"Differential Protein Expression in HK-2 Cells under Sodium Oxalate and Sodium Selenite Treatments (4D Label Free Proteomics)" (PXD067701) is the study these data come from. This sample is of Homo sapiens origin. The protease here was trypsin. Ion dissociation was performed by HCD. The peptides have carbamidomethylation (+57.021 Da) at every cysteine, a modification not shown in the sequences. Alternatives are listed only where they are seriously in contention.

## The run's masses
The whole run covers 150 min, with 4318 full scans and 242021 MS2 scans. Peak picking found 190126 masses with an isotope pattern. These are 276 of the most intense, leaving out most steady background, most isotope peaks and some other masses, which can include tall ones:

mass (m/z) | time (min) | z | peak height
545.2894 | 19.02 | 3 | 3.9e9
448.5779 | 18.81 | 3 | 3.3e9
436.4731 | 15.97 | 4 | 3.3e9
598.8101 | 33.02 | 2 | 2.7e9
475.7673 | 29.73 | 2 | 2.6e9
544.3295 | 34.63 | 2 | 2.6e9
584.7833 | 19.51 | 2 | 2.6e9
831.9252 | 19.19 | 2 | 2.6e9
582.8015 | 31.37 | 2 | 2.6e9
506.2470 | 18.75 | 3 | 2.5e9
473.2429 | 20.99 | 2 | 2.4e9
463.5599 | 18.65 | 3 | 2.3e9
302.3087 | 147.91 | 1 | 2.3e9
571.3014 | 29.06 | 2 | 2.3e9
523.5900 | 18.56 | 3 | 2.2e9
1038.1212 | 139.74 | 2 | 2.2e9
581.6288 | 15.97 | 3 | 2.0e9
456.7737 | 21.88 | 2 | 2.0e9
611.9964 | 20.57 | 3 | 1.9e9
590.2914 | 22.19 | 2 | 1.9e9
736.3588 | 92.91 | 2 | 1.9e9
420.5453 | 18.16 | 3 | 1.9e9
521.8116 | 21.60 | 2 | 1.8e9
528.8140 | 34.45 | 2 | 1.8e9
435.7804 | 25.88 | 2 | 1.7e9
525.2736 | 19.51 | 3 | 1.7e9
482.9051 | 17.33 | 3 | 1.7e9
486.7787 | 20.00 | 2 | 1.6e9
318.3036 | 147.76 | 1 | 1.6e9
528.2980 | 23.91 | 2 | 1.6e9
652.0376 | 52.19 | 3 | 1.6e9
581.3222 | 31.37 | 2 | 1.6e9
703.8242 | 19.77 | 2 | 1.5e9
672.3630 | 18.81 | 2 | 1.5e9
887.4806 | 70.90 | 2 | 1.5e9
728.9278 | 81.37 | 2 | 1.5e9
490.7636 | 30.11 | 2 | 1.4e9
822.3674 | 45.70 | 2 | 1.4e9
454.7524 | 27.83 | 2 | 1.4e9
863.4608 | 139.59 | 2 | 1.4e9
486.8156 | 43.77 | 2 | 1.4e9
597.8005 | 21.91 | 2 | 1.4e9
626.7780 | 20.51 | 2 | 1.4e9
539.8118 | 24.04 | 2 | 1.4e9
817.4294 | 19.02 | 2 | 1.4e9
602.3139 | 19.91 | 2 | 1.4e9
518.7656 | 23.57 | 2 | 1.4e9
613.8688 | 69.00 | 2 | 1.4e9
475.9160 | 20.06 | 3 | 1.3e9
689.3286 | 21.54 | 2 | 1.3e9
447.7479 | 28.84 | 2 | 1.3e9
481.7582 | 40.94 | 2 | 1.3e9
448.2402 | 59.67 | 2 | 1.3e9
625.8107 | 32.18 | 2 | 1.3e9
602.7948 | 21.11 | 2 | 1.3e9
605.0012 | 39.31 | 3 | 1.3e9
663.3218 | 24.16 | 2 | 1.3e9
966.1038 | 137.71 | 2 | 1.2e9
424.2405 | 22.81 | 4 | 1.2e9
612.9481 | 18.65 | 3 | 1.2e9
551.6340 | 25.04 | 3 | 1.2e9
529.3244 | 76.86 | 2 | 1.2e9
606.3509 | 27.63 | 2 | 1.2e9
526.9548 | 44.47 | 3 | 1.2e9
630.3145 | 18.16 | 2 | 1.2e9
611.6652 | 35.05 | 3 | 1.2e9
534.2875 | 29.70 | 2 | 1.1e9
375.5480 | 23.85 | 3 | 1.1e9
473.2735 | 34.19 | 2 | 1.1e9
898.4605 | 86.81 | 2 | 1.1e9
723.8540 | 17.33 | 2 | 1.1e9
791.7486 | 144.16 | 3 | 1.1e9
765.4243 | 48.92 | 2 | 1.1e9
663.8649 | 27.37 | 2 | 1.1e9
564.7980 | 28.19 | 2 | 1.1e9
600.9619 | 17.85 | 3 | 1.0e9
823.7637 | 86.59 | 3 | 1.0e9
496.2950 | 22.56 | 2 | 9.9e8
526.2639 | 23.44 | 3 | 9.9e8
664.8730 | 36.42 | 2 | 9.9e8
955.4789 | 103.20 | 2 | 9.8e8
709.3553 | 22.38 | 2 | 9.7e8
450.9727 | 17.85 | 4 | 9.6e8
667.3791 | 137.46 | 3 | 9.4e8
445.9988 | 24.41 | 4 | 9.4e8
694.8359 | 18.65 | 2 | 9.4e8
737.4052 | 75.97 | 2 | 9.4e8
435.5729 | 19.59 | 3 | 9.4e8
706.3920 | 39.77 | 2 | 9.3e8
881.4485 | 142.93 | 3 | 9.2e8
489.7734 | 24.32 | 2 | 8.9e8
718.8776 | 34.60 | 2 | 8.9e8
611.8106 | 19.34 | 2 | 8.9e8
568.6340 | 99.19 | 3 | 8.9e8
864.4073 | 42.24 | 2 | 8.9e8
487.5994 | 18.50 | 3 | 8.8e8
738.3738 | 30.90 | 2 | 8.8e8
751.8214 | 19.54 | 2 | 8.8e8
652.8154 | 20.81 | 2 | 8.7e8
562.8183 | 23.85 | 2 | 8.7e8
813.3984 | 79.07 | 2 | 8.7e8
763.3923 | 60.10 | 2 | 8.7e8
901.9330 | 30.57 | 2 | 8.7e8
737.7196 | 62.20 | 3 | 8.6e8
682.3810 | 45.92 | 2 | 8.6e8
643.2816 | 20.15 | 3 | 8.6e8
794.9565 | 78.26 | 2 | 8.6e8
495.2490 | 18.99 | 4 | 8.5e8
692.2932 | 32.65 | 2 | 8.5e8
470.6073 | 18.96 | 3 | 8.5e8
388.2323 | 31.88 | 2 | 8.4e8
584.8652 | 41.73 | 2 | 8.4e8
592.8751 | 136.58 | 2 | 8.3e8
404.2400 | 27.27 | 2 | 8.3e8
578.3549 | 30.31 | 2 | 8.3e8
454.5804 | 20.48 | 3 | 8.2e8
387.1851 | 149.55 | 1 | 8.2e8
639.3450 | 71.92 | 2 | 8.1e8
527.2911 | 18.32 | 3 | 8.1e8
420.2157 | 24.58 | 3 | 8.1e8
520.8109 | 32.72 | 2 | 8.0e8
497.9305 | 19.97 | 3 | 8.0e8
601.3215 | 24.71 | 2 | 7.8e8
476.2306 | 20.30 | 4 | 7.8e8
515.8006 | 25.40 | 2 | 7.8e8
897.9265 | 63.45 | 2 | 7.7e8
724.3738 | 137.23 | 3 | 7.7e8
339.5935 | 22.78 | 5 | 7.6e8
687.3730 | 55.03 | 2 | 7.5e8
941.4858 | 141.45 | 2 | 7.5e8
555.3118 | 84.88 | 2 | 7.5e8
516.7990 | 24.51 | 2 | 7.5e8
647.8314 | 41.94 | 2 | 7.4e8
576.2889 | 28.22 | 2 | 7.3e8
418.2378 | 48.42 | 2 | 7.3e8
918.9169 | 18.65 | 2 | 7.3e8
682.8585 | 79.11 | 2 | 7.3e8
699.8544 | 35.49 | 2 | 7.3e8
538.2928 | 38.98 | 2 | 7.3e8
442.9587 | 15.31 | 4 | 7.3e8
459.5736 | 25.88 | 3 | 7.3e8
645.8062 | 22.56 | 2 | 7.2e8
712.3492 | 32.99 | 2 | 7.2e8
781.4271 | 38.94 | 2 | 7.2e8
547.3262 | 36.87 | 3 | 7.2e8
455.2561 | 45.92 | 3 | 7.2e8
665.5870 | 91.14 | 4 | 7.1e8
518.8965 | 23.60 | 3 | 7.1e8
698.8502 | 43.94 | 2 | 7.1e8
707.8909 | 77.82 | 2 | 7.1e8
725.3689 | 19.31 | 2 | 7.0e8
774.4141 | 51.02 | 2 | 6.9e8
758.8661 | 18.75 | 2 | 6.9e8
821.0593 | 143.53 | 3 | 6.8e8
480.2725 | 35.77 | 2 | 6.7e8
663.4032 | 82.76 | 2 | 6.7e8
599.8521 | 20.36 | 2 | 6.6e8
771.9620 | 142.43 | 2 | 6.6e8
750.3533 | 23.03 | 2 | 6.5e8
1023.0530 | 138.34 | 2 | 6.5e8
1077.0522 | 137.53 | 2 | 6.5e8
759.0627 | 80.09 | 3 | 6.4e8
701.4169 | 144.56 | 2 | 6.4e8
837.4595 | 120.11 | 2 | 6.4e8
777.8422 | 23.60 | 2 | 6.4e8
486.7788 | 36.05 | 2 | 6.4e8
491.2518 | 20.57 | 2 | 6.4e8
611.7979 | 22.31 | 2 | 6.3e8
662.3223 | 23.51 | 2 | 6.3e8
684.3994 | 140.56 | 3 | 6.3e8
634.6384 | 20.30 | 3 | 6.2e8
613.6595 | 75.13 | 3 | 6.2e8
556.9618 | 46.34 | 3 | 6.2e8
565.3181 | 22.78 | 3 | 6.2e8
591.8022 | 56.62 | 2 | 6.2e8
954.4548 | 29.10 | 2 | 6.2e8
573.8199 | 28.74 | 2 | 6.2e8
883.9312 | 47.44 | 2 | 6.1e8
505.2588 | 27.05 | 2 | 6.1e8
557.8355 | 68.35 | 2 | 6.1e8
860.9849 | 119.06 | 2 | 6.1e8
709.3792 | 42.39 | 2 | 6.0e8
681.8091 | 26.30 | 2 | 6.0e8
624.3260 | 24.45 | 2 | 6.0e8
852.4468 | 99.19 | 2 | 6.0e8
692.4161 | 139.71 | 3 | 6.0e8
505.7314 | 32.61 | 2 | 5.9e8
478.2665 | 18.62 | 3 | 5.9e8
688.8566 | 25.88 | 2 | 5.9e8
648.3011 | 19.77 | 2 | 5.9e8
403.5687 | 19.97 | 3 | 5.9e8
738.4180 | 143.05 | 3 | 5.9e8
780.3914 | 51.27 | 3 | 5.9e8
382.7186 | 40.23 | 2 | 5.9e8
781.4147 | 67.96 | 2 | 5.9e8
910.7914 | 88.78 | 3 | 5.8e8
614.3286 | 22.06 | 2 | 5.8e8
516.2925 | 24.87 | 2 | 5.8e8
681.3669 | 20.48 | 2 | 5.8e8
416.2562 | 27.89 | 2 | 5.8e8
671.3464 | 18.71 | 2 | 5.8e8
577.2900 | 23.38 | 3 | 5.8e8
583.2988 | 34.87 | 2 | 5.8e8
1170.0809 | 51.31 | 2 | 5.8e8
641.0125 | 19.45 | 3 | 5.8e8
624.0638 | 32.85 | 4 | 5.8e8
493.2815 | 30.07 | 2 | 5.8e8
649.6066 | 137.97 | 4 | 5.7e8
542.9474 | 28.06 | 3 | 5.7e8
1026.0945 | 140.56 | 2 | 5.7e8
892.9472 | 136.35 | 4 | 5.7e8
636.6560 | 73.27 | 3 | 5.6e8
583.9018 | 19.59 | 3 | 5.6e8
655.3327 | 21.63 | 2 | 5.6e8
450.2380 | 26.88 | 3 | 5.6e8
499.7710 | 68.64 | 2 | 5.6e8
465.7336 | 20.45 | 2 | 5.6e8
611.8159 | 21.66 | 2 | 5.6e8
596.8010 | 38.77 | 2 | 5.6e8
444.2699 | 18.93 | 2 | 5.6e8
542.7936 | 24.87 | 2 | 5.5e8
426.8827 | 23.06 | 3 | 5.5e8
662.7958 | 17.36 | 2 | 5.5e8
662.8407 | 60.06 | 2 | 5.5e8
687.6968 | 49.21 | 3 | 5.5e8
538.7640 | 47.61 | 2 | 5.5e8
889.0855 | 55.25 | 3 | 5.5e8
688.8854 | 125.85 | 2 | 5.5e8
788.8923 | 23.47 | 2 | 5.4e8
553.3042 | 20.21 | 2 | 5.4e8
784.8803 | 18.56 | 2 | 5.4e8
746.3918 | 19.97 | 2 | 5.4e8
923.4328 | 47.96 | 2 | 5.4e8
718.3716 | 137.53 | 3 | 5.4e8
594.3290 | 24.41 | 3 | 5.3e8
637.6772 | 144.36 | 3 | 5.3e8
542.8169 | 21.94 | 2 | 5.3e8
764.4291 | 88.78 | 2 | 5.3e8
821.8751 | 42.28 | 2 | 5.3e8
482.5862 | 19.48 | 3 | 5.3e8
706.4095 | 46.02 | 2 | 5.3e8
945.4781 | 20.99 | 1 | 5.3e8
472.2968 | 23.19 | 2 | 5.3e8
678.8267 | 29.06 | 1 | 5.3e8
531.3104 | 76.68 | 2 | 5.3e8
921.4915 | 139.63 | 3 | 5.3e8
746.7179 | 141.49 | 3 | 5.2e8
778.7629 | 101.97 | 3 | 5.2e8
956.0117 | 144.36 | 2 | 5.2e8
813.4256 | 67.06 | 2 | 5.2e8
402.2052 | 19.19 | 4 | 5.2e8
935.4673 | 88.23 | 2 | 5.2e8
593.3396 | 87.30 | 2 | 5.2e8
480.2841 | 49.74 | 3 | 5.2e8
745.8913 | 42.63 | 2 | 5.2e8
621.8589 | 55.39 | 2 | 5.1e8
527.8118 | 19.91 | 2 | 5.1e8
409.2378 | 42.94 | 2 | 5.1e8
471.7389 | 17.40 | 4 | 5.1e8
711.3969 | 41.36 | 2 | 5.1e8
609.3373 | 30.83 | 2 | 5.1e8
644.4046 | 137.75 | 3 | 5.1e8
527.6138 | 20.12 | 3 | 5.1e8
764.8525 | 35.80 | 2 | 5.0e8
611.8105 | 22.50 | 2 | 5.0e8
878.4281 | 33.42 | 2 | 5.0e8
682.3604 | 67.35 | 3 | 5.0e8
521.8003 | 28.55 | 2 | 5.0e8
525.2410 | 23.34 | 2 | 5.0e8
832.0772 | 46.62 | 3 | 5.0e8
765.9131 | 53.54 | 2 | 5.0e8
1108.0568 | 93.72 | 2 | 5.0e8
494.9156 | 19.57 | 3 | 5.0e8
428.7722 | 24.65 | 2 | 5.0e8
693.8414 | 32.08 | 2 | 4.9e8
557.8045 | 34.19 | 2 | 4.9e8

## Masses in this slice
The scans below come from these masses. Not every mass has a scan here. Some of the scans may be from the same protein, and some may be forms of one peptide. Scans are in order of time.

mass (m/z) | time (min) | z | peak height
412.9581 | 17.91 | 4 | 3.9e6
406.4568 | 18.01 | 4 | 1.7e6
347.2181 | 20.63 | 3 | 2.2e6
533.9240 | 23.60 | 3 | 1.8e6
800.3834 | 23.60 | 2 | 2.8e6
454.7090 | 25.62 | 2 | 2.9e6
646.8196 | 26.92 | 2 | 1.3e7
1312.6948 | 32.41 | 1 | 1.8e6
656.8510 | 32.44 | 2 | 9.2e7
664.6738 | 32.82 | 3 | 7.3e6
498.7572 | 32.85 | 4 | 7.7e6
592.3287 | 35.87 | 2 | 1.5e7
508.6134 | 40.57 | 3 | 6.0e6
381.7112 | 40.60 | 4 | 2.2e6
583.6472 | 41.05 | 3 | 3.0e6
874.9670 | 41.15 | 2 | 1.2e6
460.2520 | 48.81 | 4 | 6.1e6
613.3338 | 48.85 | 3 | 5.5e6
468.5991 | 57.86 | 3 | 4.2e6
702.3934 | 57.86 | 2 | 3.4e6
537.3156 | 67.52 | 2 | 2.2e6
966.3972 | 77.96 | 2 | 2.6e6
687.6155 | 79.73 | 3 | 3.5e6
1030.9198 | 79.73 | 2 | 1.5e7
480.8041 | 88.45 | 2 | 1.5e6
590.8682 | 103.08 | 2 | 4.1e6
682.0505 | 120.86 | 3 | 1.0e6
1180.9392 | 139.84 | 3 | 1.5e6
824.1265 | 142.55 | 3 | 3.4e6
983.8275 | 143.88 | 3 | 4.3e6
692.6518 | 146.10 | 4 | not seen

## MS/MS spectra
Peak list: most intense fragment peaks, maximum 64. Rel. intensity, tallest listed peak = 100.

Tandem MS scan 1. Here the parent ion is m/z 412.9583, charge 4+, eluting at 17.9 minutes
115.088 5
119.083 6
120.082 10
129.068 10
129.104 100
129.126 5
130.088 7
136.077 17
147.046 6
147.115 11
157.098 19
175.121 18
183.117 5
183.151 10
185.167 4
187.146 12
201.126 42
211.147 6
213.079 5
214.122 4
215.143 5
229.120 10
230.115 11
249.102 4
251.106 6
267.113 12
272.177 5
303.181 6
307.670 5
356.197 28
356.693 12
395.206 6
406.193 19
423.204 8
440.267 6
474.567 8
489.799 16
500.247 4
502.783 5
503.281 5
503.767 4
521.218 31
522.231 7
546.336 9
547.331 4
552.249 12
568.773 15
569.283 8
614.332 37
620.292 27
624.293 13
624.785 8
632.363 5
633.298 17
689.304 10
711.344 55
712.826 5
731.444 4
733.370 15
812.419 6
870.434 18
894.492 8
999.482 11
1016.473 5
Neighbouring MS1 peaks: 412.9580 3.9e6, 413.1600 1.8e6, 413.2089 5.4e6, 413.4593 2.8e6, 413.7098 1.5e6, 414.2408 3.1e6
Labelled peaks:
| m/z | ion |
|---|---|
| 175.121 | y1 |
| 406.193 | y3 |
| 521.218 | y4 |
| 620.292 | y5 |
| 733.370 | y6 |
| 870.434 | y7 |
| 999.482 | y8 |
| 500.247 | y8++ |
| 568.773 | y9++ |
| 633.298 | y10++ |
| 711.344 | y12++ |
| 474.567 | y12+++ |
| 129.068 | b2 |
| 624.293 | y10-H2O++ |
| 624.785 | y10-NH3++ |
| 214.122 | GVG internal |
| 423.204 | GVEH internal |
Best hit: AGVGVEHEHLVDCAR, almost certain
Source protein: Mitochondrial-processing peptidase subunit alpha (PMPCA, Q10713)

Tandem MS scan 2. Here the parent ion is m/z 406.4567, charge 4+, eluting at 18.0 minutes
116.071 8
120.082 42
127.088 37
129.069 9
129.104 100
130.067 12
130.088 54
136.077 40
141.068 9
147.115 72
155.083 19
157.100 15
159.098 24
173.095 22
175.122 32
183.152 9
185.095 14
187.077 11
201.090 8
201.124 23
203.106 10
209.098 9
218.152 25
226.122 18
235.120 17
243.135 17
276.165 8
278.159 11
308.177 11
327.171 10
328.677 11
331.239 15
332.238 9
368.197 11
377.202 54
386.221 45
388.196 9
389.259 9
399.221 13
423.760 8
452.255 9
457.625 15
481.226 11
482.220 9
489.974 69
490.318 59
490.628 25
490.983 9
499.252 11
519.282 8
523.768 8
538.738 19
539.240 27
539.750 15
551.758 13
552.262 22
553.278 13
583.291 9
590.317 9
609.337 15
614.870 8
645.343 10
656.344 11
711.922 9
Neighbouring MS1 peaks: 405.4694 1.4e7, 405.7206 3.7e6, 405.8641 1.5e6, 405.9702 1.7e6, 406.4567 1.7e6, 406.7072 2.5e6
Labelled peaks:
| m/z | ion |
|---|---|
| 147.115 | y1 |
| 519.282 | y4 |
| 656.344 | y5 |
| 328.677 | y5++ |
| 377.202 | y6++ |
| 129.104 | y1-H2O |
| 130.088 | y1-NH3 |
| 368.197 | y6-H2O++ |
| 183.152 | a2 |
Best hit: LPQTWEDPHEKDK, more likely than not
Source protein: Inorganic pyrophosphatase 2, mitochondrial (PPA2, Q9H2U2), if the peptide is right

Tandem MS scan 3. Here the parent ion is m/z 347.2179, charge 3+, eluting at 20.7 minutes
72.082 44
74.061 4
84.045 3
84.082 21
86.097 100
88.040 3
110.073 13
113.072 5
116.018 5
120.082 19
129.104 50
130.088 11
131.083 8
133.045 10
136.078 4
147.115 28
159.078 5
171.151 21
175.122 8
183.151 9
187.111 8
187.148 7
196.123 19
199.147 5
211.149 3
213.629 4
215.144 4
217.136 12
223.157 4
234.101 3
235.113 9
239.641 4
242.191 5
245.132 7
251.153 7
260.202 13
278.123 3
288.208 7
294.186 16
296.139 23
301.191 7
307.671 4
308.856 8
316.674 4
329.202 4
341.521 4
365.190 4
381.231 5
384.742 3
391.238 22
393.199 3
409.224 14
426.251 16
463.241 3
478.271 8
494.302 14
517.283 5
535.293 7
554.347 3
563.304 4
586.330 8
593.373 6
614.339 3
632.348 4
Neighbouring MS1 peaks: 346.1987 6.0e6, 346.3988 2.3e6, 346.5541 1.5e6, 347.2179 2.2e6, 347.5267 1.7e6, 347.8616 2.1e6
Labelled peaks:
| m/z | ion |
|---|---|
| 175.122 | y1 |
| 329.202 | y3 |
| 426.251 | y4 |
| 213.629 | y4++ |
| 554.347 | y5 |
| 384.742 | y7++ |
| 159.078 | b2 |
| 409.224 | y4-NH3 |
| 131.083 | a2 |
| 74.061 | imm. T |
| 84.082 | imm. K-NH3 |
| 86.097 | imm. L/I |
Best hit: GTLTLKPPGR, about even
Source protein: Importin-4 (IPO4, Q8TEX9), if the peptide is right

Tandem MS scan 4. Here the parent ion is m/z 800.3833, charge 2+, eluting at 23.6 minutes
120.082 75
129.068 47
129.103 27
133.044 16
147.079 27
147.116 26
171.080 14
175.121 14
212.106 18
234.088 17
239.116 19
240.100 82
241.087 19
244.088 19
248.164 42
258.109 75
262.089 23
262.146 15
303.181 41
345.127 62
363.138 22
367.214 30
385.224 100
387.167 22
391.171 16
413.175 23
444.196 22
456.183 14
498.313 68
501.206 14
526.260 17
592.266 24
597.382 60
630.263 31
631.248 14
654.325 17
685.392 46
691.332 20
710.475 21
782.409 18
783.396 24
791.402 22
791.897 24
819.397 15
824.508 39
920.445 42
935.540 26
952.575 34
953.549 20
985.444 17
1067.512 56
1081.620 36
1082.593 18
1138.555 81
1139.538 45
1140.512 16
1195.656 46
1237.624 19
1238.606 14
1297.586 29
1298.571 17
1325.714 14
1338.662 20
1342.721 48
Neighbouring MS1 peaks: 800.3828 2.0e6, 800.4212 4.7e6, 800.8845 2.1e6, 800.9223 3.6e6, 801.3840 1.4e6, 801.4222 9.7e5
Labelled peaks:
| m/z | ion |
|---|---|
| 147.116 | y1 |
| 262.146 | y2 |
| 592.266 | y5 |
| 691.332 | y6 |
| 819.397 | y7 |
| 920.445 | y8 |
| 1067.512 | y9 |
| 1138.555 | y10 |
| 1237.624 | y11 |
| 1338.662 | y12 |
| 262.089 | b2 |
| 363.138 | b3 |
| 129.103 | y1-H2O |
| 345.127 | b3-H2O |
| 444.196 | b4-H2O |
| 133.044 | a1 |
| 120.082 | imm. F |
Best hit: CTTVAFTQVNSEDK, almost certain
Source protein: Large ribosomal subunit protein eL8 (RPL7A, P62424)

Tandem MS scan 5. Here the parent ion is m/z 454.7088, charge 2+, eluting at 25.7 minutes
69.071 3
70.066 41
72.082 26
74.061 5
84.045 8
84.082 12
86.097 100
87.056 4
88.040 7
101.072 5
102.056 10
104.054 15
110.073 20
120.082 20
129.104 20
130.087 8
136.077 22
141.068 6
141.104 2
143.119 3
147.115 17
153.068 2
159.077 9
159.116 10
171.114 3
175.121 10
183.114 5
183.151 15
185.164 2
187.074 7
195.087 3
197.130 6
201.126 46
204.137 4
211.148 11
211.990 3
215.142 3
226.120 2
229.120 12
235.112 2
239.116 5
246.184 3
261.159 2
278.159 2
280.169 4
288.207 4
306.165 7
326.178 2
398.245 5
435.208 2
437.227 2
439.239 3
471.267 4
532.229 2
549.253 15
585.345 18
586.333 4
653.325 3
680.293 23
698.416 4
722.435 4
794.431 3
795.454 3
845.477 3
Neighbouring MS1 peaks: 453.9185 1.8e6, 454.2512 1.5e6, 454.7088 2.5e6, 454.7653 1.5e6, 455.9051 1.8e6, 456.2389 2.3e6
Labelled peaks:
| m/z | ion |
|---|---|
| 175.121 | y1 |
| 306.165 | y2 |
| 435.208 | y3 |
| 549.253 | y4 |
| 680.293 | y5 |
| 229.120 | b2 |
| 532.229 | y4-NH3 |
| 88.040 | a1 |
| 201.126 | a2 |
| 84.045 | imm. E-H2O |
| 86.097 | imm. L/I |
| 87.056 | imm. N |
| 102.056 | imm. E |
| 104.054 | imm. M |
Best hit: DLMNEMR, more likely than not
Source protein: Integrin beta-1 (ITGB1, P05556), if the peptide is right

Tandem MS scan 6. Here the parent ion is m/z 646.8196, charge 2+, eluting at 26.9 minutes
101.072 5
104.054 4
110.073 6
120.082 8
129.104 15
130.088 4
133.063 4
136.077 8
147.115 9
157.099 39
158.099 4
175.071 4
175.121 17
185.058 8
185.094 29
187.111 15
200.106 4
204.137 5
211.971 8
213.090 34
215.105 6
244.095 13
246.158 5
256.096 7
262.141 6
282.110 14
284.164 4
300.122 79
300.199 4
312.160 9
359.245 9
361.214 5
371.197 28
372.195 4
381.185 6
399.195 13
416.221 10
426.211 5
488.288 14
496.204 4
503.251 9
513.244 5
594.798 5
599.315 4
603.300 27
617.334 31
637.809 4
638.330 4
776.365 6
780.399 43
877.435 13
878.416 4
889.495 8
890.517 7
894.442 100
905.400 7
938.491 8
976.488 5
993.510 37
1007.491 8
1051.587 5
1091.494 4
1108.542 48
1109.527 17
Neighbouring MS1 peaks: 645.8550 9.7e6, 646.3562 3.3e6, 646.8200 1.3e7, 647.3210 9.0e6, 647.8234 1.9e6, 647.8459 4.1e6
Labelled peaks:
| m/z | ion |
|---|---|
| 175.121 | y1 |
| 246.158 | y2 |
| 359.245 | y3 |
| 488.288 | y4 |
| 617.334 | y5 |
| 780.399 | y6 |
| 894.442 | y7 |
| 993.510 | y8 |
| 1108.542 | y9 |
| 603.300 | y10++ |
| 185.094 | b2 |
| 300.122 | b3 |
| 399.195 | b4 |
| 976.488 | y8-NH3 |
| 282.110 | b3-H2O |
| 381.185 | b4-H2O |
| 496.204 | b5-NH3 |
| 157.099 | a2 |
| 371.197 | a4 |
| 637.809 | precursor-H2O++ |
| 187.111 | DV-CO internal |
| 213.090 | PD internal |
| 215.105 | DV internal |
| 312.160 | PDV internal |
| 136.077 | imm. Y |
Best hit: SPDVNYEELAR, almost certain
Source protein: 26S proteasome regulatory subunit 6A (PSMC3, P17980)

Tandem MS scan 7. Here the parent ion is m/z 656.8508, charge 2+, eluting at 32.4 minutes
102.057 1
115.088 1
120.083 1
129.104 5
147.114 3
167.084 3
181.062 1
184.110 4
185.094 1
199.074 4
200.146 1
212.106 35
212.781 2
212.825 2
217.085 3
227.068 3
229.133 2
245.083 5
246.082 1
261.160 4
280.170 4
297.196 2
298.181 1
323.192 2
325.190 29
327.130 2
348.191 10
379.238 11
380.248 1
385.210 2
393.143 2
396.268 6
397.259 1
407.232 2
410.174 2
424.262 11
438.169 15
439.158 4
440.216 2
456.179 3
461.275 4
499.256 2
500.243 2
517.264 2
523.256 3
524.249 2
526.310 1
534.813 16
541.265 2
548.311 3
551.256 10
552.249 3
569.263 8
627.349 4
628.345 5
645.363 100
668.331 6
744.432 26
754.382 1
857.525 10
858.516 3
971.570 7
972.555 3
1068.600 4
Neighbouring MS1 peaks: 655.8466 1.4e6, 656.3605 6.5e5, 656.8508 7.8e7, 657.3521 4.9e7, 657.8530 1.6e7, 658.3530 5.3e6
Labelled peaks:
| m/z | ion |
|---|---|
| 147.114 | y1 |
| 261.160 | y2 |
| 348.191 | y3 |
| 461.275 | y4 |
| 548.311 | y5 |
| 645.363 | y6 |
| 744.432 | y7 |
| 857.525 | y8 |
| 971.570 | y9 |
| 1068.600 | y10 |
| 534.813 | y10++ |
| 245.083 | b2 |
| 456.179 | b4 |
| 569.263 | b5 |
| 668.331 | b6 |
| 129.104 | y1-H2O |
| 627.349 | y6-H2O |
| 628.345 | y6-NH3 |
| 227.068 | b2-H2O |
| 438.169 | b4-H2O |
| 439.158 | b4-NH3 |
| 551.256 | b5-H2O |
| 102.057 | a1 |
| 217.085 | a2 |
| 541.265 | a5 |
| 167.084 | PS-H2O internal |
| 184.110 | PN-CO internal |
| 185.094 | PS internal |
| 212.106 | PN internal |
| 280.170 | PSI-H2O internal |
| 298.181 | PSI internal |
| 325.190 | PNL internal |
| 385.210 | PSIS internal |
| 424.262 | PNLV internal |
| 440.216 | DPNL internal |
| 499.256 | PSISN internal |
Best hit: EDPNLVPSISNK, almost certain
Source protein: Cytochrome c oxidase subunit 5B, mitochondrial (COX5B, P10606)

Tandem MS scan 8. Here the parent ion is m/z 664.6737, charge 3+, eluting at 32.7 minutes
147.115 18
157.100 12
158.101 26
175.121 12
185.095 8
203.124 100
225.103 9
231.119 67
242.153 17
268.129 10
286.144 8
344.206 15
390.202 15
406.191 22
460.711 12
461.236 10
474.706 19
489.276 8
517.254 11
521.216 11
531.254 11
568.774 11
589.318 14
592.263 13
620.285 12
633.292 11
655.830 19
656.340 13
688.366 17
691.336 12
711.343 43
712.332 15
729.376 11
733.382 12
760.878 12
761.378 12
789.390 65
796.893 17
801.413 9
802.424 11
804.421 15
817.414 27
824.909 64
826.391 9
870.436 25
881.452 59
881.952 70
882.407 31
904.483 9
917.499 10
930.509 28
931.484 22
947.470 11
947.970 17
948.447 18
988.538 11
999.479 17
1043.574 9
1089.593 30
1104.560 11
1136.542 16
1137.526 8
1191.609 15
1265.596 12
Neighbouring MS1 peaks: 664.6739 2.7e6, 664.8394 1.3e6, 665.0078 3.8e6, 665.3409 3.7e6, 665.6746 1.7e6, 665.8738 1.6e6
Against scan 1, the neutral mass is about 343.20 Da heavier. Shared peaks include that scan's y4, y5, y6, y7, y8, y9++, y10++ and y12++.
Labelled peaks:
| m/z | ion |
|---|---|
| 175.121 | y1 |
| 406.191 | y3 |
| 521.216 | y4 |
| 620.285 | y5 |
| 733.382 | y6 |
| 870.436 | y7 |
| 999.479 | y8 |
| 1136.542 | y9 |
| 568.774 | y9++ |
| 1265.596 | y10 |
| 633.292 | y10++ |
| 711.343 | y12++ |
| 760.878 | y13++ |
| 789.390 | y14++ |
| 824.909 | y15++ |
| 881.452 | y16++ |
| 231.119 | b2 |
| 344.206 | b3 |
| 1104.560 | b11-H2O |
| 203.124 | a2 |
| 157.100 | GV internal |
| 242.153 | LAG internal |
| 286.144 | GVE internal |
| 761.378 | y13++ isotope |
| 881.952 | y16++ isotope |
Best hit: MVLAGVGVEHEHLVDCAR, almost certain
Source protein: Mitochondrial-processing peptidase subunit alpha (PMPCA, Q10713)

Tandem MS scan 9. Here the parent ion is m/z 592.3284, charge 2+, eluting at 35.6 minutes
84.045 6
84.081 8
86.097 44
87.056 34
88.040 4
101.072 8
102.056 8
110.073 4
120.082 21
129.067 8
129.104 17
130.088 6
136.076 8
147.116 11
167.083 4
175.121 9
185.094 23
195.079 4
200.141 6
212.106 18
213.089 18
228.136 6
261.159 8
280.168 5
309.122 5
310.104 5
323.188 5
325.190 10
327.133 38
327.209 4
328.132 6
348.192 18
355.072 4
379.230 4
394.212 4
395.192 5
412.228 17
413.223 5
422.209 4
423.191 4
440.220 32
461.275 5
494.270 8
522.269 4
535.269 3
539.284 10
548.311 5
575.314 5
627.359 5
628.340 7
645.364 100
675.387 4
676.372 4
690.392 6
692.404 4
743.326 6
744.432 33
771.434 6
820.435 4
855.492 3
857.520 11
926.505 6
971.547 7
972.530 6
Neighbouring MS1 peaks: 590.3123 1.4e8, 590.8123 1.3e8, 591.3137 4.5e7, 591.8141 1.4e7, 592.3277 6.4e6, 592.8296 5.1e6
Compared with scan 7, the neutral mass is about 129.04 Da lighter. Shared peaks include that scan's y1, y2, y3, y4, y5, y6, y7 and y8. Shifted by that mass: scan 7's b4 to 327.133 (b3 here), b5 to 440.220 (b4 here), b6 to 539.284 (b5 here).
Labelled peaks:
| m/z | ion |
|---|---|
| 147.116 | y1 |
| 261.159 | y2 |
| 348.192 | y3 |
| 461.275 | y4 |
| 548.311 | y5 |
| 645.364 | y6 |
| 323.188 | y6++ |
| 744.432 | y7 |
| 857.520 | y8 |
| 213.089 | b2 |
| 327.133 | b3 |
| 440.220 | b4 |
| 539.284 | b5 |
| 129.104 | y1-H2O |
| 130.088 | y1-NH3 |
| 627.359 | y6-H2O |
| 628.340 | y6-NH3 |
| 195.079 | b2-H2O |
| 309.122 | b3-H2O |
| 310.104 | b3-NH3 |
| 422.209 | b4-H2O |
| 423.191 | b4-NH3 |
| 522.269 | b5-NH3 |
| 88.040 | a1 |
| 185.094 | a2 |
| 200.141 | NL-CO internal |
| 212.106 | PN internal |
| 228.136 | NL internal |
| 325.190 | PNL internal |
| 327.209 | NLV internal |
| 84.081 | imm. K-NH3 |
| 86.097 | imm. L/I |
| 87.056 | imm. N |
Best hit: DPNLVPSISNK, almost certain
Source protein: Cytochrome c oxidase subunit 5B, mitochondrial (COX5B, P10606)

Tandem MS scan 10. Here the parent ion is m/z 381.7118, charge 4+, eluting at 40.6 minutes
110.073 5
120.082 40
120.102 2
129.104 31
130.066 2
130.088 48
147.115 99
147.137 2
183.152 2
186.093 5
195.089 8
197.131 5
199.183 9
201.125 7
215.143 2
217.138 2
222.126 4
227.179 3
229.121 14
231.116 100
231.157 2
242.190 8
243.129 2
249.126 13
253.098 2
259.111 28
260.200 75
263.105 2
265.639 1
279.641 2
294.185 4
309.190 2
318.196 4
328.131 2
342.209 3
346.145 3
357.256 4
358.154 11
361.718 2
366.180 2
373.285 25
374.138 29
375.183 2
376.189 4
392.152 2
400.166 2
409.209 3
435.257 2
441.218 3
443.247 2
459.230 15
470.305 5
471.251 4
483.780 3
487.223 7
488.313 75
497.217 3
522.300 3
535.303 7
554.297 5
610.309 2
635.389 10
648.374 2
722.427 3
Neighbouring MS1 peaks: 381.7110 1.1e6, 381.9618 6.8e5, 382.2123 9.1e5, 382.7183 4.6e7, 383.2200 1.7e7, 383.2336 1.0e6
Labelled peaks:
| m/z | ion |
|---|---|
| 147.115 | y1 |
| 260.200 | y2 |
| 357.256 | y3 |
| 722.427 | y6 |
| 361.718 | y6++ |
| 435.257 | y7++ |
| 483.780 | y8++ |
| 195.089 | b2 |
| 358.154 | b3 |
| 279.641 | b5++ |
| 129.104 | y1-H2O |
| 130.088 | y1-NH3 |
| 242.190 | y2-H2O |
| 366.180 | HDI internal |
| 400.166 | FHD internal |
| 497.217 | PFHD internal |
| 610.309 | PFHDI internal |
| 110.073 | imm. H |
| 120.082 | imm. F |
Best hit: GHYISPFHDIPLK, almost certain
Source protein: Inorganic pyrophosphatase 2, mitochondrial (PPA2, Q9H2U2)

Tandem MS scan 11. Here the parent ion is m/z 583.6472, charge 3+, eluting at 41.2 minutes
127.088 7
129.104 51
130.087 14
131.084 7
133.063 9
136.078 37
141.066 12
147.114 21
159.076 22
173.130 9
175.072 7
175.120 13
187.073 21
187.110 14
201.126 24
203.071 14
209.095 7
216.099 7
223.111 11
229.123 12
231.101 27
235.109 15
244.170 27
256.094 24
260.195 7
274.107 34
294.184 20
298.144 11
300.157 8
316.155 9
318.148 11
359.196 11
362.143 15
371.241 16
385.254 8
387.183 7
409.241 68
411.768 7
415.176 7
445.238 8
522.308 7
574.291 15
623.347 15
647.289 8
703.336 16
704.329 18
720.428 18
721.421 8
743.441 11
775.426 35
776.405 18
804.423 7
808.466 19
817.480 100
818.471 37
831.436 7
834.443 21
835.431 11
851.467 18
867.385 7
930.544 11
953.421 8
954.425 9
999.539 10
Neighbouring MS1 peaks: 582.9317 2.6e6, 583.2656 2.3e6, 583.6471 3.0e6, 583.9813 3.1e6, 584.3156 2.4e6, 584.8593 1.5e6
Labelled peaks:
| m/z | ion |
|---|---|
| 175.120 | y1 |
| 385.254 | y3 |
| 522.308 | y4 |
| 720.428 | y6 |
| 817.480 | y7 |
| 409.241 | y7++ |
| 930.544 | y8 |
| 159.076 | b2 |
| 274.107 | b3 |
| 387.183 | b4 |
| 141.066 | b2-H2O |
| 256.094 | b3-H2O |
| 131.084 | a2 |
| 359.196 | a4 |
| 300.157 | DIA internal |
Best hit: ASDIAMTELPPTHPIR, almost certain
Source protein: 14-3-3 protein epsilon (YWHAE, P62258)

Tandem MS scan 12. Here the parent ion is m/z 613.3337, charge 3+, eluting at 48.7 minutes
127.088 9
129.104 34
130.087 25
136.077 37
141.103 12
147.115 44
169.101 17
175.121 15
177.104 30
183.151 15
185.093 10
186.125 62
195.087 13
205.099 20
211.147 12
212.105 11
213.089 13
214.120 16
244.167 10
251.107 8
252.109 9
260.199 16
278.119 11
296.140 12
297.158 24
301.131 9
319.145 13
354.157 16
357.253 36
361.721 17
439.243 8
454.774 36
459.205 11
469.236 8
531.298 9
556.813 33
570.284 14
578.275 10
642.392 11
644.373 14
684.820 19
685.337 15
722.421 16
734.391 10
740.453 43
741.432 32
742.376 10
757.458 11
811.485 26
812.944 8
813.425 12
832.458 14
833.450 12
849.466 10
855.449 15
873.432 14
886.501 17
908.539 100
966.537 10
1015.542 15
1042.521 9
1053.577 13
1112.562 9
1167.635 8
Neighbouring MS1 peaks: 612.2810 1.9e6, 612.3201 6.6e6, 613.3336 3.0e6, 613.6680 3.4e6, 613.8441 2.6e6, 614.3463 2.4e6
Relative to scan 10, this peptide measures about 314.16 Da heavier. The peaks in common include scan 10's y1, y2, y3, y6 and y6++.
Labelled peaks:
| m/z | ion |
|---|---|
| 147.115 | y1 |
| 260.199 | y2 |
| 357.253 | y3 |
| 722.421 | y6 |
| 361.721 | y6++ |
| 966.537 | y8 |
| 1053.577 | y9 |
| 812.944 | y14++ |
| 214.120 | b2 |
| 684.820 | b12++ |
| 129.104 | y1-H2O |
| 130.087 | y1-NH3 |
| 297.158 | b3-H2O |
| 186.125 | a2 |
| 296.140 | TGH internal |
| 459.205 | TGHY internal |
| 136.077 | imm. Y |
Best hit: NVTGHYISPFHDIPLK, almost certain
Source protein: Inorganic pyrophosphatase 2, mitochondrial (PPA2, Q9H2U2)

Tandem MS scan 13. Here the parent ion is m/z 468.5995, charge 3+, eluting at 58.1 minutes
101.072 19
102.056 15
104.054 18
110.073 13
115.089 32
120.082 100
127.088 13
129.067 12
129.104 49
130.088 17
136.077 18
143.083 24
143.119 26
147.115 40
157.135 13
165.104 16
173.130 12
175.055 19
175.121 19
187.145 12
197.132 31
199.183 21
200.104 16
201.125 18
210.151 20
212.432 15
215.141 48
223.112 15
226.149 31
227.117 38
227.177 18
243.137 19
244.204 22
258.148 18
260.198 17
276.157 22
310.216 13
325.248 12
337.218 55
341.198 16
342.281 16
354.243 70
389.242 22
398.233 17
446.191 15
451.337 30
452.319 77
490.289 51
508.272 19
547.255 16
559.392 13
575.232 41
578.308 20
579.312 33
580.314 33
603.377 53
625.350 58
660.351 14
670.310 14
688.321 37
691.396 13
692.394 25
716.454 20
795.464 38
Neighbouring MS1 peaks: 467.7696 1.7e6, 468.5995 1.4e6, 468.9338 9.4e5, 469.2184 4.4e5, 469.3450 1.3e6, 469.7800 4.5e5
Labelled peaks:
| m/z | ion |
|---|---|
| 147.115 | y1 |
| 276.157 | y2 |
| 389.242 | y3 |
| 490.289 | y4 |
| 603.377 | y5 |
| 716.454 | y6 |
| 446.191 | b4 |
| 575.232 | b5 |
| 688.321 | b6 |
| 508.272 | b9++ |
| 129.104 | y1-H2O |
| 130.088 | y1-NH3 |
| 258.148 | y2-H2O |
| 670.310 | b6-H2O |
| 102.056 | imm. E |
Best hit: DSKDEILLTLEK, almost certain
Source protein: Mitochondrial-processing peptidase subunit alpha (PMPCA, Q10713)

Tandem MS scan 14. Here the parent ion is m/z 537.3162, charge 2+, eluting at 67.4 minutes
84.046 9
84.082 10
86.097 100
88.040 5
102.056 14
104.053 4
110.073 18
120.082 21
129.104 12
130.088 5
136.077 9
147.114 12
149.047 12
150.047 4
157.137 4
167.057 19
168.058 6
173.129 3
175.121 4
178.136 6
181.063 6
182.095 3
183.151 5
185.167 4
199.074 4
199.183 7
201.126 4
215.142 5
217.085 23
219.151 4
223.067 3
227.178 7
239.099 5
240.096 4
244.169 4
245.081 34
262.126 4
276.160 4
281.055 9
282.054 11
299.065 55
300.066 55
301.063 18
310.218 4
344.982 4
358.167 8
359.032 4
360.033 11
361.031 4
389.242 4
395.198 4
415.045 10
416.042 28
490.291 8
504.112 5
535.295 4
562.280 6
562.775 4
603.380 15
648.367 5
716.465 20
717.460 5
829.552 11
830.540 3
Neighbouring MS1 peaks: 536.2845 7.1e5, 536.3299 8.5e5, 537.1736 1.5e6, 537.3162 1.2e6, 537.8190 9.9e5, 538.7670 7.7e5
Compared with scan 13, this peptide measures about 330.16 Da lighter. The peaks in common include that scan's y1, y2, y3, y4, y5 and y6. Shifted by that mass: that scan's b5 to 245.081 (b2 here), b6 to 358.167 (b3 here).
Labelled peaks:
| m/z | ion |
|---|---|
| 147.114 | y1 |
| 276.160 | y2 |
| 389.242 | y3 |
| 490.291 | y4 |
| 603.380 | y5 |
| 716.465 | y6 |
| 829.552 | y7 |
| 245.081 | b2 |
| 358.167 | b3 |
| 129.104 | y1-H2O |
| 130.088 | y1-NH3 |
| 88.040 | a1 |
| 217.085 | a2 |
| 84.046 | imm. E-H2O |
| 84.082 | imm. K-NH3 |
| 86.097 | imm. L/I |
| 102.056 | imm. E |
Best hit: DEILLTLEK, almost certain
Source protein: Mitochondrial-processing peptidase subunit alpha (PMPCA, Q10713)

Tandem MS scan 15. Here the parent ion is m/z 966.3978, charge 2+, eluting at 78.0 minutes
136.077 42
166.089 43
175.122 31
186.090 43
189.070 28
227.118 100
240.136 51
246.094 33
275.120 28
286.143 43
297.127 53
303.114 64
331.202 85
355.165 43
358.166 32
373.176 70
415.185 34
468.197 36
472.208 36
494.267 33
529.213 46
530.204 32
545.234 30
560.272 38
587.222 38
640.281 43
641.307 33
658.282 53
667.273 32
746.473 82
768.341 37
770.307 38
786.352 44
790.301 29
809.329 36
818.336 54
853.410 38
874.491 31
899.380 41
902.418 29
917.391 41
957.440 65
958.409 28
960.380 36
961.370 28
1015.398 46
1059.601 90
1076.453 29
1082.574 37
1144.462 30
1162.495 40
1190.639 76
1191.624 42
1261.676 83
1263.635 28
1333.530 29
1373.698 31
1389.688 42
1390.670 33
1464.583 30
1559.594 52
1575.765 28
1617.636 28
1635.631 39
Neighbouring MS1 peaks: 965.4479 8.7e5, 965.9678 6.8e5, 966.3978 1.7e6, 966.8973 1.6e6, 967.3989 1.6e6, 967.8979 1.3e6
Labelled peaks:
| m/z | ion |
|---|---|
| 166.089 | y1 |
| 297.127 | y2 |
| 468.197 | y5 |
| 770.307 | y9 |
| 1015.398 | y12 |
| 1559.594 | y18 |
| 373.176 | b3 |
| 658.282 | b6 |
| 786.352 | b8 |
| 917.391 | b9 |
| 1162.495 | b12 |
| 1333.530 | b15 |
| 667.273 | b15++ |
| 1464.583 | b16 |
| 1635.631 | b19 |
| 818.336 | b19++ |
| 240.136 | b2-H2O |
| 355.165 | b3-H2O |
| 640.281 | b6-H2O |
| 768.341 | b8-H2O |
| 899.380 | b9-H2O |
| 1144.462 | b12-H2O |
| 1617.636 | b19-H2O |
| 809.329 | b19-H2O++ |
| 246.094 | GMG internal |
| 303.114 | GGMG internal |
Best hit: EKDPGMGAMGGMGGGMGGGMF, highly likely
Source protein: 60 kDa heat shock protein, mitochondrial (HSPD1, P10809)

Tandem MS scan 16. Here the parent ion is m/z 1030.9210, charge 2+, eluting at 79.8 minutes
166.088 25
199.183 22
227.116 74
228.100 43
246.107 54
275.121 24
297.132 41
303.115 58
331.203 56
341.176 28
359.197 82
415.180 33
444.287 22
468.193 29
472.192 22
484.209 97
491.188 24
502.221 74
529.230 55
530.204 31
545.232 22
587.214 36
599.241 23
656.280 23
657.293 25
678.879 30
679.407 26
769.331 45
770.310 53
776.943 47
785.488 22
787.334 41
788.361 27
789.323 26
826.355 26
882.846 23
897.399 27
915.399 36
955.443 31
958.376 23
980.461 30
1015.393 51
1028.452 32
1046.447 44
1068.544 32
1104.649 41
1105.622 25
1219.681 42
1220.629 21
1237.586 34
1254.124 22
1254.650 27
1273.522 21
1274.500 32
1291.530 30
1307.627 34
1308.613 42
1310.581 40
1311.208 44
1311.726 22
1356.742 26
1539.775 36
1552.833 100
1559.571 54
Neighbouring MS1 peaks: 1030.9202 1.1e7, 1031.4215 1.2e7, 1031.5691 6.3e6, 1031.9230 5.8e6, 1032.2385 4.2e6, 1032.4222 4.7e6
Against scan 15, this peptide measures about 129.05 Da heavier. Recurring here: that scan's y1, y2, y5, y9, y12 and y18. Moved by the same mass: that scan's b3 to 502.221 (b4 here), b6 to 787.334 (b7 here), b8 to 915.399 (b9 here), b9 to 1046.447 (b10 here), b12 to 1291.530 (b13 here).
Labelled peaks:
| m/z | ion |
|---|---|
| 166.088 | y1 |
| 297.132 | y2 |
| 468.193 | y5 |
| 599.241 | y6 |
| 770.310 | y9 |
| 958.376 | y11 |
| 1015.393 | y12 |
| 1274.500 | y15 |
| 1559.571 | y18 |
| 502.221 | b4 |
| 656.280 | b6 |
| 787.334 | b7 |
| 915.399 | b9 |
| 1046.447 | b10 |
| 1291.530 | b13 |
| 882.846 | b20++ |
| 484.209 | b4-H2O |
| 769.331 | b7-H2O |
| 826.355 | b8-H2O |
| 897.399 | b9-H2O |
| 1273.522 | b13-H2O |
| 359.197 | a3 |
| 303.115 | GGMG internal |
| 545.232 | PGMGAM internal |
Best hit: EEKDPGMGAMGGMGGGMGGGMF, almost certain
Source protein: 60 kDa heat shock protein, mitochondrial (HSPD1, P10809)
Probable co-eluting peptide: STGLILDSGATHTTAIPVHDGYVLQQGIVK, 3+, precursor 1031.23. Ions: y10 1104.649, y11 1219.681, b13 1254.650, y12 1356.742

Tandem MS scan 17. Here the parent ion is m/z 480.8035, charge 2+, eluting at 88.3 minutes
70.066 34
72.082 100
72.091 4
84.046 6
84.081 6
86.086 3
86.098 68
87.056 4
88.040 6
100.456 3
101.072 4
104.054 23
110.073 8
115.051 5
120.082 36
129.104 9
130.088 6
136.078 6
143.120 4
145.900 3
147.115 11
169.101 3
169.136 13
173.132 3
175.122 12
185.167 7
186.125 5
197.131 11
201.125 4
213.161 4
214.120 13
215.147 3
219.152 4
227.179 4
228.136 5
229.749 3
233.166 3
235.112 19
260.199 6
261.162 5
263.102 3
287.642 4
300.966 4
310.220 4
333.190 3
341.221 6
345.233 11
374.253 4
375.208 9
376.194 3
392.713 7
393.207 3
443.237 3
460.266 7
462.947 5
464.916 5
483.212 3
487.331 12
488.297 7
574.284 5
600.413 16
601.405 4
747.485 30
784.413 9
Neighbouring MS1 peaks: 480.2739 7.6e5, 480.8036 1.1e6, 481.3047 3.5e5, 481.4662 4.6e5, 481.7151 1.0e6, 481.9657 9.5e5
Labelled peaks:
| m/z | ion |
|---|---|
| 147.115 | y1 |
| 260.199 | y2 |
| 487.331 | y4 |
| 600.413 | y5 |
| 747.485 | y6 |
| 115.051 | b2 |
| 214.120 | b3 |
| 129.104 | y1-H2O |
| 130.088 | y1-NH3 |
| 87.056 | a2 |
| 186.125 | a3 |
| 227.179 | LL internal |
| 228.136 | LN internal |
| 233.166 | FL-CO internal |
| 261.162 | FL internal |
| 341.221 | LNL internal |
| 375.208 | FLN internal |
| 72.082 | imm. V |
| 84.081 | imm. K-NH3 |
| 86.098 | imm. L/I |
| 120.082 | imm. F |
Best hit: GGVFLNLLK, almost certain
Source protein: Phosphorylated adapter RNA export protein (PHAX, Q9H814)

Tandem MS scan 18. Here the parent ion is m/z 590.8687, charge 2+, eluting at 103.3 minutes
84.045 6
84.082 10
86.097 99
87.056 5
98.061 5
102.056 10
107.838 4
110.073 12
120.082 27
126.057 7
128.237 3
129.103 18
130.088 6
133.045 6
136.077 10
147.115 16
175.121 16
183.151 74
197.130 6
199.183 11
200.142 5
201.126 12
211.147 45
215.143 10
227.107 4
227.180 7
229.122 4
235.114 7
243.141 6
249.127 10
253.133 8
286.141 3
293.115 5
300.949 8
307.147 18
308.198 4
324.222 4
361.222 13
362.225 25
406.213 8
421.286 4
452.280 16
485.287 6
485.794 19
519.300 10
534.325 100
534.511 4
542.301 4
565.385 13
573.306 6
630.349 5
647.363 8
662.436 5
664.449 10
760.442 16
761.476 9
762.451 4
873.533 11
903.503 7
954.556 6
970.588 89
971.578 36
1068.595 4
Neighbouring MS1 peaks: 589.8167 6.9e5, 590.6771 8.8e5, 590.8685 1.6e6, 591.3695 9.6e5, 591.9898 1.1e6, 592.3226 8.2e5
Labelled peaks:
| m/z | ion |
|---|---|
| 147.115 | y1 |
| 307.147 | y2 |
| 406.213 | y3 |
| 519.300 | y4 |
| 647.363 | y5 |
| 760.442 | y6 |
| 873.533 | y7 |
| 970.588 | y8 |
| 485.794 | y8++ |
| 534.325 | y9++ |
| 211.147 | b2 |
| 308.198 | b3 |
| 421.286 | b4 |
| 662.436 | b6 |
| 129.103 | y1-H2O |
| 130.088 | y1-NH3 |
| 183.151 | a2 |
| 199.183 | LL-CO internal |
| 227.180 | LL internal |
| 664.449 | PLLQIV internal |
| 84.045 | imm. Q-NH3 |
| 84.082 | imm. K-NH3 |
| 86.097 | imm. L/I |
| 133.045 | imm. C(cam) |
Best hit: LPPLLQIVCK, almost certain
Source protein: Importin-4 (IPO4, Q8TEX9)

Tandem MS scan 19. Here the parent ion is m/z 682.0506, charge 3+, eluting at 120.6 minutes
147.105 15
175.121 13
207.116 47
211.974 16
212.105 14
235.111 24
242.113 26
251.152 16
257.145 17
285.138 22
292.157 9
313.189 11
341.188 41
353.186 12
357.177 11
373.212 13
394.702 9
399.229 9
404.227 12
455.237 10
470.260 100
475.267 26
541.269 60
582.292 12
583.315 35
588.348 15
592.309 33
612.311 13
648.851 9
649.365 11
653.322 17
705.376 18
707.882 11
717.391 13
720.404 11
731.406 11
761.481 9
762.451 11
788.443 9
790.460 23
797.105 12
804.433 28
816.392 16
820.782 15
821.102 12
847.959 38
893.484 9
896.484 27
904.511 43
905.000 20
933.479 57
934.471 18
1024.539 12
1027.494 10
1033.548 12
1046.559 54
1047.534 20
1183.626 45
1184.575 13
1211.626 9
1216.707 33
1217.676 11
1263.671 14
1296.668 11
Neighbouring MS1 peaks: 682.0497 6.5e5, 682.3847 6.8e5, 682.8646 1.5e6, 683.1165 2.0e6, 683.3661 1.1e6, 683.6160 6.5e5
Labelled peaks:
| m/z | ion |
|---|---|
| 373.212 | y3 |
| 470.260 | y4 |
| 720.404 | y6 |
| 904.511 | y8 |
| 1263.671 | y11 |
| 731.406 | y13++ |
| 285.138 | b2 |
| 455.237 | b4 |
| 292.157 | b5++ |
| 1027.494 | b9 |
| 1211.626 | b11 |
| 1183.626 | a11 |
Best hit: HFAVQVVDMLALHLPPEK, almost certain
Source protein: Importin-4 (IPO4, Q8TEX9)

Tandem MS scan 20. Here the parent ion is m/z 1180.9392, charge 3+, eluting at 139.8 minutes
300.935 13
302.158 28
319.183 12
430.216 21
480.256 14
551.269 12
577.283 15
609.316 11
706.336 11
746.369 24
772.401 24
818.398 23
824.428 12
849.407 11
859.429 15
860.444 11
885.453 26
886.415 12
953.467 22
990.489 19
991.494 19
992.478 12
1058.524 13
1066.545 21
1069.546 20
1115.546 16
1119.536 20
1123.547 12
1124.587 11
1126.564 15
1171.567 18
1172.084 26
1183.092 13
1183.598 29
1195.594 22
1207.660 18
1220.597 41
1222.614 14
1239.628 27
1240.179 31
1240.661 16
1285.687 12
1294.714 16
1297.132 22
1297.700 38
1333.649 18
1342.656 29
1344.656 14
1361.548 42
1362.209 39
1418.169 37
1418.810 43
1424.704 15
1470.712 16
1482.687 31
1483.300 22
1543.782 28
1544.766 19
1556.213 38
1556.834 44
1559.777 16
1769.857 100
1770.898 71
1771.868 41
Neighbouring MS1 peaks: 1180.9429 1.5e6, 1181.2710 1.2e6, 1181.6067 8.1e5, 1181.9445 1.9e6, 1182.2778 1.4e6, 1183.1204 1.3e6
Labelled peaks:
| m/z | ion |
|---|---|
| 480.256 | y4 |
| 746.369 | y6 |
| 859.429 | y7 |
| 990.489 | y8 |
| 1119.536 | y9 |
| 1220.597 | y10 |
| 1333.649 | y11 |
| 1543.782 | y13 |
| 772.401 | y13++ |
| 1769.857 | y15 |
| 885.453 | y15++ |
| 991.494 | y17++ |
| 1069.546 | y18++ |
| 1183.092 | y20++ |
| 1239.628 | y21++ |
| 1297.132 | y22++ |
| 302.158 | b3 |
| 430.216 | b4 |
| 577.283 | b5 |
| 706.336 | b6 |
| 1559.777 | b13 |
| 1771.868 | b15 |
| 551.269 | y9-H2O++ |
| 1183.598 | y20++ isotope |
Best hit: MAVQFELEDLNLRPDPEPLLTEMIHEAAYR, almost certain
Source protein: Mitochondrial-processing peptidase subunit alpha (PMPCA, Q10713)

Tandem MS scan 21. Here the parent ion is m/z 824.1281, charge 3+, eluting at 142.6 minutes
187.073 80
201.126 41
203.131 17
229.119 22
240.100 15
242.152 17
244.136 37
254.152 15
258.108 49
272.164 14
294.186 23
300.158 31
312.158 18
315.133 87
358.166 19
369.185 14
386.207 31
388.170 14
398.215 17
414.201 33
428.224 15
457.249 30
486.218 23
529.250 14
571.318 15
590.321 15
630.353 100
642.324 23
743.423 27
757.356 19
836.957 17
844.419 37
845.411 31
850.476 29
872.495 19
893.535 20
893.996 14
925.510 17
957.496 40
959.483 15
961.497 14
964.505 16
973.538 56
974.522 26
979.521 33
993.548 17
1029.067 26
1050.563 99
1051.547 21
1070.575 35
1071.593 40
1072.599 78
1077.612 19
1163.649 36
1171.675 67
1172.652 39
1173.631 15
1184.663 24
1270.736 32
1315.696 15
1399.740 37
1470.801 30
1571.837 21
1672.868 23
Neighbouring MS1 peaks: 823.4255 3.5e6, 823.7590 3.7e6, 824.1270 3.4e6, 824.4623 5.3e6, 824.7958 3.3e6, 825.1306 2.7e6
Labelled peaks:
| m/z | ion |
|---|---|
| 630.353 | y5 |
| 743.423 | y6 |
| 973.538 | y8 |
| 1072.599 | y9 |
| 1171.675 | y10 |
| 1270.736 | y11 |
| 1470.801 | y13 |
| 1571.837 | y14 |
| 1672.868 | y15 |
| 836.957 | y15++ |
| 993.548 | y18++ |
| 1029.067 | y19++ |
| 187.073 | b2 |
| 258.108 | b3 |
| 315.133 | b4 |
| 414.201 | b5 |
| 388.170 | y3-NH3 |
| 428.224 | y7-NH3++ |
| 240.100 | b3-H2O |
| 386.207 | a5 |
| 201.126 | SL internal |
| 229.119 | EV internal |
| 254.152 | ASL-H2O internal |
| 272.164 | ASL internal |
| 300.158 | AEV internal |
Best hit: DAAGVASLLTTAEVVVTEIPKEEK, almost certain
Source protein: 60 kDa heat shock protein, mitochondrial (HSPD1, P10809)

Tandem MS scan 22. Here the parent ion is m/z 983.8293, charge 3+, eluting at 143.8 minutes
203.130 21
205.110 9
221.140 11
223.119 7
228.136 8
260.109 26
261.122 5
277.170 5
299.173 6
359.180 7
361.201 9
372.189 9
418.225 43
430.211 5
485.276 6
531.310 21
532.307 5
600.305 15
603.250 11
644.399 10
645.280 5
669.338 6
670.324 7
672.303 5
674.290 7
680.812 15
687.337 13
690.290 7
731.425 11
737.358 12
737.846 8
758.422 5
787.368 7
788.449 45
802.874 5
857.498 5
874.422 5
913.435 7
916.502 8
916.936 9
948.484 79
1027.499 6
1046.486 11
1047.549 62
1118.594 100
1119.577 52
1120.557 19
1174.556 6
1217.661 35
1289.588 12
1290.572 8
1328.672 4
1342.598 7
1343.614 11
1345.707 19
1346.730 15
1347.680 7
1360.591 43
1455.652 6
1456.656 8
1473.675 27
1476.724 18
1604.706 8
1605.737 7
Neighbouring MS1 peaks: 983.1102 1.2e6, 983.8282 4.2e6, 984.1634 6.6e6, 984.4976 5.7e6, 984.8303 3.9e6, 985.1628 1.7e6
Labelled peaks:
| m/z | ion |
|---|---|
| 361.201 | y2 |
| 418.225 | y3 |
| 531.310 | y4 |
| 644.399 | y5 |
| 731.425 | y6 |
| 788.449 | y7 |
| 948.484 | y8 |
| 1047.549 | y9 |
| 1118.594 | y10 |
| 1217.661 | y11 |
| 1345.707 | y12 |
| 372.189 | b4 |
| 485.276 | b5 |
| 600.305 | b6 |
| 687.337 | b7 |
| 913.435 | b9 |
| 1174.556 | b12 |
| 1289.588 | b13 |
| 1360.591 | b14 |
| 1473.675 | b15 |
| 1328.672 | y12-NH3 |
| 669.338 | b7-H2O |
| 670.324 | b7-NH3 |
| 1342.598 | b14-H2O |
| 1343.614 | b14-NH3 |
| 1456.656 | b15-NH3 |
| 228.136 | NL internal |
| 260.109 | MQ internal |
| 299.173 | QVA internal |
| 359.180 | MQV internal |
| 603.250 | PEGGFD internal |
Best hit: ISGNLDSPEGGFDAIMQVAVCGSLIGWR, almost certain
Source protein: Integrin beta-1 (ITGB1, P05556)

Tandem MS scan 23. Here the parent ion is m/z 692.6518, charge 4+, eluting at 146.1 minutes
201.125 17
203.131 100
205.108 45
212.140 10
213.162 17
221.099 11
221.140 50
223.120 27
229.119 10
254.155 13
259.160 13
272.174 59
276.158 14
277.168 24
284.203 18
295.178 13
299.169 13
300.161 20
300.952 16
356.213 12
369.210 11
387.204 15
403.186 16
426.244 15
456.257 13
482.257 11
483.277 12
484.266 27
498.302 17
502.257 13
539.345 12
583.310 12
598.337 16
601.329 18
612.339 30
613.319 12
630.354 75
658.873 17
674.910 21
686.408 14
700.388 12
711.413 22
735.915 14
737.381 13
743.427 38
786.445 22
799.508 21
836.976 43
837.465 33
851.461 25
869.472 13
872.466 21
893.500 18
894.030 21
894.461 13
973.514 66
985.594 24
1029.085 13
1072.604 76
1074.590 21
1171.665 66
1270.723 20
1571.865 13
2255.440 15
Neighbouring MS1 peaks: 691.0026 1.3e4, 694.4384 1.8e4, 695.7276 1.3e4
Relative to scan 21, the neutral mass is about 297.22 Da heavier. The peaks in common include scan 21's y5, y6, y9, y10, y11, y14, y15++ and y19++. Moved by the same mass: that scan's b4 to 612.339 (b7 here), b5 to 711.413 (b8 here).
Labelled peaks:
| m/z | ion |
|---|---|
| 276.158 | y2 |
| 630.354 | y5 |
| 743.427 | y6 |
| 872.466 | y7 |
| 973.514 | y8 |
| 1072.604 | y9 |
| 1171.665 | y10 |
| 1270.723 | y11 |
| 700.388 | y12++ |
| 735.915 | y13++ |
| 1571.865 | y14 |
| 786.445 | y14++ |
| 836.976 | y15++ |
| 893.500 | y16++ |
| 1029.085 | y19++ |
| 612.339 | b7 |
| 711.413 | b8 |
| 869.472 | b10 |
| 613.319 | y5-NH3 |
| 851.461 | b10-H2O |
| 403.186 | TTAE internal |
Best hit: ALLDAAGVASLLTTAEVVVTEIPKEEK, almost certain
Source protein: 60 kDa heat shock protein, mitochondrial (HSPD1, P10809)

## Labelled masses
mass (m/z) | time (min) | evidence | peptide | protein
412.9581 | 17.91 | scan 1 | AGVGVEHEHLVDCAR | PMPCA
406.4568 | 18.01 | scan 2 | LPQTWEDPHEKDK (uncertain) | PPA2, if the peptide is right
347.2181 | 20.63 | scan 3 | GTLTLKPPGR (uncertain) | IPO4, if the peptide is right
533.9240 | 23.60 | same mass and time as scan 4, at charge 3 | CTTVAFTQVNSEDK | RPL7A
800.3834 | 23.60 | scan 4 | CTTVAFTQVNSEDK | RPL7A
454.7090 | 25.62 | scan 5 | DLMNEMR (uncertain) | ITGB1, if the peptide is right
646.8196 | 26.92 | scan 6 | SPDVNYEELAR | PSMC3
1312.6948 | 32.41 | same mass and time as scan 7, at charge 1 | EDPNLVPSISNK | COX5B
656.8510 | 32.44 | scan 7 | EDPNLVPSISNK | COX5B
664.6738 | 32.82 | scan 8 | MVLAGVGVEHEHLVDCAR | PMPCA
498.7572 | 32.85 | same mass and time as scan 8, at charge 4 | MVLAGVGVEHEHLVDCAR | PMPCA
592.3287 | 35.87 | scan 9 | DPNLVPSISNK | COX5B
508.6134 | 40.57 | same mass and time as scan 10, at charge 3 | GHYISPFHDIPLK | PPA2
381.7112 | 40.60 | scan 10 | GHYISPFHDIPLK | PPA2
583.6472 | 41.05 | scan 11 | ASDIAMTELPPTHPIR | YWHAE
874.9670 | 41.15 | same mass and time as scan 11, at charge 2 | ASDIAMTELPPTHPIR | YWHAE
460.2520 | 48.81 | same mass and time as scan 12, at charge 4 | NVTGHYISPFHDIPLK | PPA2
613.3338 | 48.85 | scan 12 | NVTGHYISPFHDIPLK | PPA2
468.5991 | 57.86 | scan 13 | DSKDEILLTLEK | PMPCA
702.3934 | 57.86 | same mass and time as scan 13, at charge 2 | DSKDEILLTLEK | PMPCA
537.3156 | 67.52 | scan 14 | DEILLTLEK | PMPCA
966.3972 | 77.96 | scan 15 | EKDPGMGAMGGMGGGMGGGMF | HSPD1
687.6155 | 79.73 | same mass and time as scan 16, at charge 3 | EEKDPGMGAMGGMGGGMGGGMF | HSPD1
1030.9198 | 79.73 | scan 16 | EEKDPGMGAMGGMGGGMGGGMF | HSPD1
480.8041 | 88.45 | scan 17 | GGVFLNLLK | PHAX
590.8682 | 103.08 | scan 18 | LPPLLQIVCK | IPO4
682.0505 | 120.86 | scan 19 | HFAVQVVDMLALHLPPEK | IPO4
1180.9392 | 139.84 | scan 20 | MAVQFELEDLNLRPDPEPLLTEMIHEAAYR | PMPCA
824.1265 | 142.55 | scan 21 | DAAGVASLLTTAEVVVTEIPKEEK | HSPD1
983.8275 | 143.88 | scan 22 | ISGNLDSPEGGFDAIMQVAVCGSLIGWR | ITGB1
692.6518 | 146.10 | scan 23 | ALLDAAGVASLLTTAEVVVTEIPKEEK | HSPD1

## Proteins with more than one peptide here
- Scans 1, 8, 13, 14 and 20: 5 peptides of Mitochondrial-processing peptidase subunit alpha (PMPCA, Q10713). These scans cover residues 124-135, 186-215 and 251-268 of its 525 residues.
- Scans 7 and 9: 2 peptides of Cytochrome c oxidase subunit 5B, mitochondrial (COX5B, P10606). These scans cover residues 75-86 of its 129 residues.
- Scans 10 and 12: 2 peptides of Inorganic pyrophosphatase 2, mitochondrial (PPA2, Q9H2U2). These scans cover residues 54-69 of its 334 residues. Scan 2 may belong here too.
- Scans 15, 16, 21 and 23: 4 peptides of 60 kDa heat shock protein, mitochondrial (HSPD1, P10809). These scans cover residues 528-573 of its 573 residues.
- Scans 18 and 19: 2 peptides of Importin-4 (IPO4, Q8TEX9). These scans cover residues 331-348 and 392-401 of its 1081 residues. Scan 3 may belong here too.